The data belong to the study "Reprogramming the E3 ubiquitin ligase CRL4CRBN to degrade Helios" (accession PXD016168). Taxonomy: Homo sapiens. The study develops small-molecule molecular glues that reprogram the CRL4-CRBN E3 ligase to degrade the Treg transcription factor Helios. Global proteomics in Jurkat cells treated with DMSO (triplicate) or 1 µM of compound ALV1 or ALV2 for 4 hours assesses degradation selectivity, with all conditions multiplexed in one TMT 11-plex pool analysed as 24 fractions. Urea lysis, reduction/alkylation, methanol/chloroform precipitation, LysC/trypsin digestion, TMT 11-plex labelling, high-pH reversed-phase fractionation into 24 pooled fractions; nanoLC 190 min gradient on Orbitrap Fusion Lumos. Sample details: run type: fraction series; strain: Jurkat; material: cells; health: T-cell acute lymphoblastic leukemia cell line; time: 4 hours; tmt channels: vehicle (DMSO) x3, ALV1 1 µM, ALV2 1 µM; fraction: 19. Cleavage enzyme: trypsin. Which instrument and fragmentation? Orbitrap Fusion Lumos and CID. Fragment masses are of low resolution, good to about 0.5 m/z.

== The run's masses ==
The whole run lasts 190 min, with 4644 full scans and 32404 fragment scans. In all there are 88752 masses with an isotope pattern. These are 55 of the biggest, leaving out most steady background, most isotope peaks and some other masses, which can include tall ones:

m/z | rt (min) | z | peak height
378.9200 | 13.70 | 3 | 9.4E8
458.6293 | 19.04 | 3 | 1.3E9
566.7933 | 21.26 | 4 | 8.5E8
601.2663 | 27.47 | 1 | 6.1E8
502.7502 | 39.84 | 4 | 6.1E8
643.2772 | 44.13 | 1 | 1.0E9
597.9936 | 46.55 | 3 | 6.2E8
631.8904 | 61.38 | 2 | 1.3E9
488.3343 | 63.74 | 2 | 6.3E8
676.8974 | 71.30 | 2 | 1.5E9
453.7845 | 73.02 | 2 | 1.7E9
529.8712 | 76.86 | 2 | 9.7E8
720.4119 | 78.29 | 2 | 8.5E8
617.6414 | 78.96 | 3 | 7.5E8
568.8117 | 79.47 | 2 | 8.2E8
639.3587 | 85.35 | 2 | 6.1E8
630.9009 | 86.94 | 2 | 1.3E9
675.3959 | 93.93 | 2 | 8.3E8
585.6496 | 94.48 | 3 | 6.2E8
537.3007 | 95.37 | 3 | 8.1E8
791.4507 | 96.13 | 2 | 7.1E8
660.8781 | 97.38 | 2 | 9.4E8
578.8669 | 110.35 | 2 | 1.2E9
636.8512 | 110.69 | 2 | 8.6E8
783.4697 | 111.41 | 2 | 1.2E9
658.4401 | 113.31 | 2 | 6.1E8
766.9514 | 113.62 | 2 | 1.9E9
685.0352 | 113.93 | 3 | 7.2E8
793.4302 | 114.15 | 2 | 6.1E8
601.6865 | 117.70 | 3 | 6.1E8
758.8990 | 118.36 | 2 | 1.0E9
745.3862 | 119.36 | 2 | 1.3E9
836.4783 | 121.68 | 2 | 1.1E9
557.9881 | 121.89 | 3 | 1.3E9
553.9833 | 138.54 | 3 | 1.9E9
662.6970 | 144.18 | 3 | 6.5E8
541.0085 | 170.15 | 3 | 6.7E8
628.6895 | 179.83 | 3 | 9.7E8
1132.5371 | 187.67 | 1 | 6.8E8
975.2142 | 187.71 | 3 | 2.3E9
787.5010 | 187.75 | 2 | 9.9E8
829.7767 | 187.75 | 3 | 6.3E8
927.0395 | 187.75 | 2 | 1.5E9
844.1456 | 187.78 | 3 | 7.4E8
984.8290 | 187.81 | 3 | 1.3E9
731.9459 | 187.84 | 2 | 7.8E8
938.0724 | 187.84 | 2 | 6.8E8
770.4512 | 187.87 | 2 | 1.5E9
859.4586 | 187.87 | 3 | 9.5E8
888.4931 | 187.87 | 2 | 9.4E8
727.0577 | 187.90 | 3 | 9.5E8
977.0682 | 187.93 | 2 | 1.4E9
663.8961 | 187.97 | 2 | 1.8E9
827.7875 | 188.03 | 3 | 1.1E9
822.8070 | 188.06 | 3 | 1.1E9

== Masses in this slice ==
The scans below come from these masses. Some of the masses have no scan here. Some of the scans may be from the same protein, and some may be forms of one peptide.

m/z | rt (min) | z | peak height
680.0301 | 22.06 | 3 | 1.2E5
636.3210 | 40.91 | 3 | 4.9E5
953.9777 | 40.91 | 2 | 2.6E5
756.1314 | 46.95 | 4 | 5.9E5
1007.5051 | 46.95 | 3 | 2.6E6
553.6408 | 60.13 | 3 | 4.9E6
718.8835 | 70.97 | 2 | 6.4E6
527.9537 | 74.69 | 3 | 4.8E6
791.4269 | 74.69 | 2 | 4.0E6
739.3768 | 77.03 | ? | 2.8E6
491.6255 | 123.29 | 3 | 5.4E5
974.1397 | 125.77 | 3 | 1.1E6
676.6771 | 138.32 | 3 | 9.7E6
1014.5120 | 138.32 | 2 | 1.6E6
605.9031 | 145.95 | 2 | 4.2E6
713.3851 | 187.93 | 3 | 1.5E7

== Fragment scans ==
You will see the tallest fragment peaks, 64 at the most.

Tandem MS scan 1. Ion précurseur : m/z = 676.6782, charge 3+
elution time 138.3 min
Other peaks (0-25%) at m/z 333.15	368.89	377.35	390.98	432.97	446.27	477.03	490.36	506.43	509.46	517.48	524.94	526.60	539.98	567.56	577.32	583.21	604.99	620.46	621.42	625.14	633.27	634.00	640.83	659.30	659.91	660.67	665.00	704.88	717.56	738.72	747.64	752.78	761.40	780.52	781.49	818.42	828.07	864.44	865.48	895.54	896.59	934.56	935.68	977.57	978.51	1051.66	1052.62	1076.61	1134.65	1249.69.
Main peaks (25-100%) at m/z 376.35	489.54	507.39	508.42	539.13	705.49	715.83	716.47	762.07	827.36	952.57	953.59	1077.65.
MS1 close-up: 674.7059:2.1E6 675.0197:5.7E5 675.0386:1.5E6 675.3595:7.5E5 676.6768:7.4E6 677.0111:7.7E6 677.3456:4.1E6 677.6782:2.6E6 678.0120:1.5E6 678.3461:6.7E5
Best candidate: [TMT6plex]-SQC[Carbamidomethyl]MQLVGDC[Carbamidomethyl]LMK[TMT6plex] - very high
Protein: Zinc finger ZZ-type and EF-hand domain-containing protein 1 (ZZEF1, O43149)
Fragment ions: 507.39: y2; 539.13: b7++; 489.54: b6++; 376.35: y1; 827.36: b12++; 508.42: y2 13C; 952.57: y6; 620.46: y3; 1076.61: b7; 377.35: y1 13C; 567.56: b8++; 977.57: b6; 761.40: b11++; 625.14: b9++; 864.44: b5; 526.60: y7++; 432.97: b5++; 477.03: y6++; 621.42: y3 13C; 704.88: b10++; 780.52: y4; 390.98: y4++; 895.54: y5; 577.32: a3; 781.49: y4 13C; 1051.66: y7; 934.56: y6-H2O; 517.48: y7-H2O++

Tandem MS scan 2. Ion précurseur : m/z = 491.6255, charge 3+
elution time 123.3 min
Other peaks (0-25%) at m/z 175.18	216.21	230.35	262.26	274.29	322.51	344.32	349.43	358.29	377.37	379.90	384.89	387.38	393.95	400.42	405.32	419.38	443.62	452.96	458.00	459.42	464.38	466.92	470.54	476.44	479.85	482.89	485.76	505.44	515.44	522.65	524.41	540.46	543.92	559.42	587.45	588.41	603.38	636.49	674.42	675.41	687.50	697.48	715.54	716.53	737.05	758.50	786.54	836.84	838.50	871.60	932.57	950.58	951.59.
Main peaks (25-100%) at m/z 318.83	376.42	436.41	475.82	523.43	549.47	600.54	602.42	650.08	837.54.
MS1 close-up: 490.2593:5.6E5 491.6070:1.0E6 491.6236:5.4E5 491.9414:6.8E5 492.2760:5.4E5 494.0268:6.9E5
Best candidate: [TMT6plex]-SVGDVALSQIVR - high
Protein: Activating signal cointegrator 1 complex subunit 3 (ASCC3, Q8N3C0)
Fragment ions: 600.54: b10++; 650.08: b11++; 436.41: b7++; 602.42: y5; 479.85: b8++; 758.50: b6; 379.90: b6++; 274.29: y2; 715.54: y6; 687.50: b5; 588.41: b4; 515.44: y4; 358.29: y6++; 387.38: y3; 543.92: b9++; 175.18: y1; 393.95: y7++; 786.54: y7; 871.60: b7; 716.53: y6 13C; 697.48: y6-H2O; 603.38: y5 13C

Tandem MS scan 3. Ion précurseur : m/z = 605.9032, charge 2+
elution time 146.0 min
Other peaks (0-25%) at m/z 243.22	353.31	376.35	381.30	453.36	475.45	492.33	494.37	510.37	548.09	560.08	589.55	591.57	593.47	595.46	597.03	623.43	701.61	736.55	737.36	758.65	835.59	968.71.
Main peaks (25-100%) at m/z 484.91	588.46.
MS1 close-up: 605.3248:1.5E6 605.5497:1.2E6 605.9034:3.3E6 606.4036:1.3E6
Best candidate: LEPLGIIVK[TMT6plex] - very high
Protein: Activating signal cointegrator 1 complex subunit 3 (ASCC3, Q8N3C0)
Fragment ions: 484.91: y7++; 588.46: y3; 475.45: y2; 623.43: b6; 736.55: b7; 376.35: y1; 835.59: b8; 758.65: y5; 597.03: parent-H2O++; 701.61: y4; 968.71: y7; 510.37: b5; 453.36: b4; 492.33: b5-H2O; 243.22: b2; 589.55: y3 13C; 737.36: b7 13C

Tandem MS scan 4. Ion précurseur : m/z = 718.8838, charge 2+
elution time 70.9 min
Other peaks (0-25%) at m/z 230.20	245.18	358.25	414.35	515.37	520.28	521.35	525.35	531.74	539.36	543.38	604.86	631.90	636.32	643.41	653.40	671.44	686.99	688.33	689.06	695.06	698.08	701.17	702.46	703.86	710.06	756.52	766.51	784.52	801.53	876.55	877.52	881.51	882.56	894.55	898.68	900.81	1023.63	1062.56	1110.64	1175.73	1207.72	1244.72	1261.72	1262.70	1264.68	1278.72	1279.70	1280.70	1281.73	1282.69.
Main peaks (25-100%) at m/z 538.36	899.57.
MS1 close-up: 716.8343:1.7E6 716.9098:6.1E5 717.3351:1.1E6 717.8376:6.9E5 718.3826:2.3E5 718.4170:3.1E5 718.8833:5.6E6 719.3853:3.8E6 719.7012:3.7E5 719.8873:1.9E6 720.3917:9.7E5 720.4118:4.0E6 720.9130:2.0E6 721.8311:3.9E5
Best candidate: [TMT6plex]-PSEQLDYLSR - very high
Protein: Double-stranded RNA-binding protein Staufen homolog 1 (STAU1, O95793)
Fragment ions: 899.57: b6; 538.36: y4; 710.06: parent-H2O++; 1062.56: b7; 543.38: b3; 894.55: y7; 671.44: b4; 1175.73: b8; 1262.70: b9; 784.52: b5; 1110.64: y9; 1023.63: y8; 1244.72: b9-H2O; 520.28: y4-H2O; 539.36: y4 13C; 414.35: b2; 515.37: a3; 881.51: b6-H2O; 525.35: b3-H2O; 876.55: y7-H2O

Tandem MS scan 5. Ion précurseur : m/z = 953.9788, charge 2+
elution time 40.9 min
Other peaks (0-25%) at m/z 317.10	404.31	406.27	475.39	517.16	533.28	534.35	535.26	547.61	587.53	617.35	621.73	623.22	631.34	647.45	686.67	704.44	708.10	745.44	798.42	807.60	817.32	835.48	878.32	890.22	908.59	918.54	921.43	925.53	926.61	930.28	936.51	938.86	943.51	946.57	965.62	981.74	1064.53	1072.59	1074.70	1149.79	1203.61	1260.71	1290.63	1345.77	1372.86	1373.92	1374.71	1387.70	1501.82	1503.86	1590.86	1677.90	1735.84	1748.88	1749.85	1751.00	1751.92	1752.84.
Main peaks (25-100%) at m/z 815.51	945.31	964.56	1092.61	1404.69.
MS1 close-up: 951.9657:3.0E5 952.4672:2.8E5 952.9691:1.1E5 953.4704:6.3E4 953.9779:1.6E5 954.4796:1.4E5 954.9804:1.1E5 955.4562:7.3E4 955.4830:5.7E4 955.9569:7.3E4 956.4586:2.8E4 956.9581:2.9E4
Best candidate: [TMT6plex]-SSVNSMEQPALQGSSR - very high
Protein: KAT8 regulatory NSL complex subunit 1 (KANSL1, Q7Z3B3)
Fragment ions: 1092.61: b8; 815.51: y8; 945.31: parent-H2O++; 964.56: b7; 1404.69: y13; 1290.63: y12; 1072.59: y10; 936.51: a7; 704.44: b5; 1260.71: b10; 1590.86: y15; 943.51: y9; 1203.61: y11; 835.48: b6; 534.35: y5; 1501.82: b12; 617.35: b4; 1503.86: y14; 925.53: y9-H2O; 798.42: y8-NH3; 406.27: y4; 404.31: b2; 475.39: a3; 807.60: a6; 535.26: y5 13C; 647.45: y6; 1387.70: y13-NH3; 1345.77: a11; 965.62: b7 13C; 1074.70: b8-H2O; 946.57: b7-H2O

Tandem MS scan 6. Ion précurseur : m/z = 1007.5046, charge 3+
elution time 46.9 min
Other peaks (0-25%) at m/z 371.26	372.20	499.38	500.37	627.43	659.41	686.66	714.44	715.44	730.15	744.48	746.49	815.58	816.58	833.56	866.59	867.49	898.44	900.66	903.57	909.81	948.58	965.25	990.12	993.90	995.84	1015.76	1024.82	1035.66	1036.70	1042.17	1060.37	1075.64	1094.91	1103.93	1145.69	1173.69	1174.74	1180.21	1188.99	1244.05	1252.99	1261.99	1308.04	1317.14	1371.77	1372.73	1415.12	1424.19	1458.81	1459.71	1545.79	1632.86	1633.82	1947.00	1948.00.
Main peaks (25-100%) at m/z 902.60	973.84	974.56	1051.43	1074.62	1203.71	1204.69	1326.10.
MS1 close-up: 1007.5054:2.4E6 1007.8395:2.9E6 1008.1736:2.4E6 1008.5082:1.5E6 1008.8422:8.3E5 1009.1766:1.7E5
Best candidate: [TMT6plex]-QLSTSSDSPAPASSSSQVTASTSQQPVR - very high
Protein: KAT8 regulatory NSL complex subunit 1 (KANSL1, Q7Z3B3)
Fragment ions: 1326.10: b25++; 1203.71: b10; 1051.43: b20-H2O++; 902.60: y8; 973.84: b18++; 1204.69: b10 13C; 1074.62: y10; 371.26: y3; 1424.19: b27++; 909.81: y18++; 714.44: y6; 1035.66: b8; 499.38: y4; 1371.77: b12; 903.57: y8 13C; 1103.93: b21++; 1261.99: b24++; 1060.37: b20++; 1075.64: y10 13C; 815.58: y7; 948.58: b7; 627.43: y5; 1372.73: b12 13C; 1036.70: b8 13C; 1024.82: b19++; 746.49: b5; 1015.76: b19-H2O++; 715.44: y6 13C; 1173.69: y11; 659.41: b4; 1458.81: b13; 1545.79: b14; 500.37: y4 13C; 965.25: b18-H2O++; 833.56: b6; 1947.00: b18; 1459.71: b13 13C; 900.66: y18-H2O++; 1633.82: b15 13C; 1632.86: b15; 372.20: y3 13C

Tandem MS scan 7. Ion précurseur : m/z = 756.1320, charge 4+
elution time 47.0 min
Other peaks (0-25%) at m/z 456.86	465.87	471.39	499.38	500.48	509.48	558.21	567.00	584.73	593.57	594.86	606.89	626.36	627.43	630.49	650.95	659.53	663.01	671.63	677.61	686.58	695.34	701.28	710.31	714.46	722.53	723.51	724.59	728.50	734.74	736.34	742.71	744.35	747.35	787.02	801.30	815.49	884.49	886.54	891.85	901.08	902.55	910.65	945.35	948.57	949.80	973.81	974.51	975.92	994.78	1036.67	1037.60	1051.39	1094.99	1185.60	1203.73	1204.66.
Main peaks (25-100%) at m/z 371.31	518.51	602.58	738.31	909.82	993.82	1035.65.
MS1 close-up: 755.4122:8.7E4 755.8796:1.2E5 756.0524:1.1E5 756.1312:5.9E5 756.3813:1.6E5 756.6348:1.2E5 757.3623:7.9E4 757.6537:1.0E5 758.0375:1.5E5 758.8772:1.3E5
Best candidate: [TMT6plex]-QLSTSSDSPAPASSSSQVTASTSQQPVR isolated at M+1 - high
Protein: KAT8 regulatory NSL complex subunit 1 (KANSL1, Q7Z3B3)
Fragment ions: 909.82: y18++; 993.82: y20++; 602.58: b10++; 518.51: b8++; 738.31: y14++; 1035.65: b8; 371.31: y3; 1036.67: b8 13C; 499.38: y4; 902.55: y8; 1203.73: b10; 714.46: y6; 627.43: y5; 948.57: b7; 815.49: y7; 884.49: y8-H2O; 945.35: y19++; 1204.66: b10 13C; 728.50: b5-H2O; 471.39: b2; 659.53: b4

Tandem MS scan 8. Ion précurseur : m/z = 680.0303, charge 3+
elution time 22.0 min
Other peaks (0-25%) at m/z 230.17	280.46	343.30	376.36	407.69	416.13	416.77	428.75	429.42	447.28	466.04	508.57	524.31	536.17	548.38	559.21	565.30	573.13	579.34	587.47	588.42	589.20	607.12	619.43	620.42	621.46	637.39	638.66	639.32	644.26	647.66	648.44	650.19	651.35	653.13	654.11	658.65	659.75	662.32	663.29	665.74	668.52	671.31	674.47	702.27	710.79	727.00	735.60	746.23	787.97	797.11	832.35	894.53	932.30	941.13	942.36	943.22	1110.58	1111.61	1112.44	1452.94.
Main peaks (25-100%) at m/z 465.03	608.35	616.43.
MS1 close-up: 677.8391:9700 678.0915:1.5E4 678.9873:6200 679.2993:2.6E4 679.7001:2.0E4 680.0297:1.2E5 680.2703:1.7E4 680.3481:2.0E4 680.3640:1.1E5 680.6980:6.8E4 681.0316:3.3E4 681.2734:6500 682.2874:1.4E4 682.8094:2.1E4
Best candidate: [TMT6plex]-K[TMT6plex]PEN[Deamidated]SEC[Carbamidomethyl]DATAK[TMT6plex] - high
Protein: Sortilin (SORT1, Q99523)
Fragment ions: 465.03: b4++; 710.79: b8++; 1110.58: y8; 619.43: y4; 548.38: y3; 587.47: b1; 447.28: y2; 376.36: y1; 894.53: y6; 429.42: y2-H2O; 588.42: b1 13C

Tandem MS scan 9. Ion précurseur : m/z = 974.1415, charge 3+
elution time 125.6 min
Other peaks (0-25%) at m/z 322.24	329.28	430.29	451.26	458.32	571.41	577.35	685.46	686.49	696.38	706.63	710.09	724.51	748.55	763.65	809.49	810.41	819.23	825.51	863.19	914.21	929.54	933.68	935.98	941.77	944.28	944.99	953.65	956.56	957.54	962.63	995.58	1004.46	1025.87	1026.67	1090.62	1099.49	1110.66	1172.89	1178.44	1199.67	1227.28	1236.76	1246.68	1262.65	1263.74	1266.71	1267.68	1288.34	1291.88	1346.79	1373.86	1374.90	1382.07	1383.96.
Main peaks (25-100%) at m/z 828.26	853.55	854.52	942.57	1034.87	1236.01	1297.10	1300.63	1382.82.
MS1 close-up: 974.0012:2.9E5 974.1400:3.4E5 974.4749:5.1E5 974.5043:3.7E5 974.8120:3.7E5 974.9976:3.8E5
Best candidate: [TMT6plex]-VTFFEPGSGDENGTSNK[TMT6plex]EDEFR - very high
Protein: Double-stranded RNA-binding protein Staufen homolog 1 (STAU1, O95793)
Fragment ions: 1034.87: y17++; 828.26: y12++; 1236.01: b19++; 853.55: b5; 854.52: b5 13C; 1266.71: b10; 451.26: y3; 1267.68: b10 13C; 1373.86: b21++; 724.51: b4; 763.65: y11++; 322.24: y2; 1099.49: y18++; 706.63: y10++ or b4-H2O; 1172.89: y19++; 430.29: b2; 329.28: b1; 577.35: b3; 1178.44: b18++; 914.21: y14++

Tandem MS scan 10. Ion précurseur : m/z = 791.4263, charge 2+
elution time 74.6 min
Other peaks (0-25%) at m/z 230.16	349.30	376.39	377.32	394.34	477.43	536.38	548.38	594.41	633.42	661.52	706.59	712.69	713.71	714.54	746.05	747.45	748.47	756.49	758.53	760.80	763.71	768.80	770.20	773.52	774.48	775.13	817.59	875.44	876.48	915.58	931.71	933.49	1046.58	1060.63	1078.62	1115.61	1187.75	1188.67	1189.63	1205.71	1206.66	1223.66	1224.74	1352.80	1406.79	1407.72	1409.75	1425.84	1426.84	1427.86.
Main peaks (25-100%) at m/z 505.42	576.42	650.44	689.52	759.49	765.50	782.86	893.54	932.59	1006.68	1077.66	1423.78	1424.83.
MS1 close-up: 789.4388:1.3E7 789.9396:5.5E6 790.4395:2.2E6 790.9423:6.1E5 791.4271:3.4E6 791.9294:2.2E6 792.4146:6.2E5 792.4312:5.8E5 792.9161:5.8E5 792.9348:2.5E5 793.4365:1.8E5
Best candidate: [TMT6plex]-FQALQDNC[Carbamidomethyl]K[TMT6plex] - very high
Protein: Activating signal cointegrator 1 complex subunit 3 (ASCC3, Q8N3C0)
Fragment ions: 650.44: y3; 932.59: b6; 782.86: parent-H2O++; 576.42: b3; 1077.66: y7; 505.42: b2; 689.52: b4; 1006.68: y6; 893.54: y5; 765.50: y4; 1205.71: y8; 817.59: b5; 377.32: b1; 1188.67: b8-H2O or y8-NH3; 376.39: y1; 536.38: y2; 1046.58: b7; 876.48: y5-NH3; 933.49: b6 13C; 548.38: a3; 477.43: a2; 349.30: a1; 633.42: y3-NH3; 1187.75: y8-H2O; 661.52: a4; 875.44: y5-H2O; 747.45: y4-H2O; 1078.62: y7 13C; 594.41: y8-H2O++; 915.58: b6-NH3; 1060.63: y7-NH3

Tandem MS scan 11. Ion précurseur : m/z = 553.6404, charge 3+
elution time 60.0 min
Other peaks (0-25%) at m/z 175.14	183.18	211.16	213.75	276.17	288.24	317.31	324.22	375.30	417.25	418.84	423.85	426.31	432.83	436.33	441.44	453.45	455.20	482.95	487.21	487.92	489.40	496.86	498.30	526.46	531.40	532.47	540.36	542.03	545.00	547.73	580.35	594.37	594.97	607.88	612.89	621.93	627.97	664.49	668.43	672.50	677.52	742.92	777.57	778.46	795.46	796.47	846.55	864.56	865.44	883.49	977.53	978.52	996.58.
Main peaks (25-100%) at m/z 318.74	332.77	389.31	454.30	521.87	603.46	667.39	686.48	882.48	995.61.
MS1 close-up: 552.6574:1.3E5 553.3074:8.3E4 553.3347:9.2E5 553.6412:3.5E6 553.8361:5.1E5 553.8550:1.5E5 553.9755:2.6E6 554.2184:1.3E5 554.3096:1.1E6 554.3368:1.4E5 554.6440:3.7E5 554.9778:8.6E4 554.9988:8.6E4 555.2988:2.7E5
Best candidate: [TMT6plex]-SHPLLSQSYELR - very high
Protein: KAT8 regulatory NSL complex subunit 1 (KANSL1, Q7Z3B3)
Fragment ions: 454.30: b2; 603.46: y10++; 332.77: b4++; 389.31: b5++; 882.48: y7; 995.61: y8; 667.39: y5; 686.48: b10++; 547.73: parent-H2O+++; 795.46: y6; 496.86: b7++; 288.24: y2; 487.92: b7-H2O++; 423.85: b6-H2O++; 432.83: b6++ or y7-H2O++; 580.35: y4; 540.36: b8++; 664.49: b4; 276.17: b3++; 777.57: b5; 531.40: b8-H2O++; 883.49: y7 13C; 996.58: y8 13C; 864.56: b6; 436.33: b2-H2O; 426.31: a2; 417.25: y3; 455.20: b2 13C; 498.30: y8++; 978.52: y8-NH3; 742.92: b11++; 668.43: y5 13C; 977.53: y8-H2O; 317.31: b1; 796.47: y6 13C; 175.14: y1; 846.55: b6-H2O

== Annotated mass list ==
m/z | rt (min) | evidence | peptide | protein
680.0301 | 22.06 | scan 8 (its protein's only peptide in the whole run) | [TMT6plex]-K[TMT6plex]PEN[Deamidated]SEC[Carbamidomethyl]DATAK[TMT6plex] | SORT1 (rests on one peptide)
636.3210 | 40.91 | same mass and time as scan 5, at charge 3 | [TMT6plex]-SSVNSMEQPALQGSSR | KANSL1
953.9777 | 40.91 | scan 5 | [TMT6plex]-SSVNSMEQPALQGSSR | KANSL1
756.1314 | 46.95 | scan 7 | [TMT6plex]-QLSTSSDSPAPASSSSQVTASTSQQPVR isolated at M+1 | KANSL1
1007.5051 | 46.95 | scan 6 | [TMT6plex]-QLSTSSDSPAPASSSSQVTASTSQQPVR | KANSL1
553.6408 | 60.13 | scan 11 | [TMT6plex]-SHPLLSQSYELR | KANSL1
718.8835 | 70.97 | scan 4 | [TMT6plex]-PSEQLDYLSR | STAU1
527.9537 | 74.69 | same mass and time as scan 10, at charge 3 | [TMT6plex]-FQALQDNC[Carbamidomethyl]K[TMT6plex] | ASCC3
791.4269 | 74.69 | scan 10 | [TMT6plex]-FQALQDNC[Carbamidomethyl]K[TMT6plex] | ASCC3
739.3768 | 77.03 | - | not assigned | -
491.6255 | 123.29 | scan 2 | [TMT6plex]-SVGDVALSQIVR | ASCC3
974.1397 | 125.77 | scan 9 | [TMT6plex]-VTFFEPGSGDENGTSNK[TMT6plex]EDEFR | STAU1
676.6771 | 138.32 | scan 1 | [TMT6plex]-SQC[Carbamidomethyl]MQLVGDC[Carbamidomethyl]LMK[TMT6plex] | ZZEF1
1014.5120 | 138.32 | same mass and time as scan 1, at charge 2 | [TMT6plex]-SQC[Carbamidomethyl]MQLVGDC[Carbamidomethyl]LMK[TMT6plex] | ZZEF1
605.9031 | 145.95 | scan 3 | LEPLGIIVK[TMT6plex] | ASCC3
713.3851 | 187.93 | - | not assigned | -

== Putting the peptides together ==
- Scans 2, 3 and 10: 3 peptides of Activating signal cointegrator 1 complex subunit 3 (ASCC3, Q8N3C0). These scans cover residues 303-311, 554-562 and 595-606 of its 2202 residues.
- Scans 4 and 9: 2 peptides of Double-stranded RNA-binding protein Staufen homolog 1 (STAU1, O95793). These scans cover residues 383-404 and 489-498 of its 577 residues.
- Scans 5, 6, 7 and 11: 3 peptides of KAT8 regulatory NSL complex subunit 1 (KANSL1, Q7Z3B3). These scans cover residues 110-121, 232-247 and 825-852 of its 1105 residues.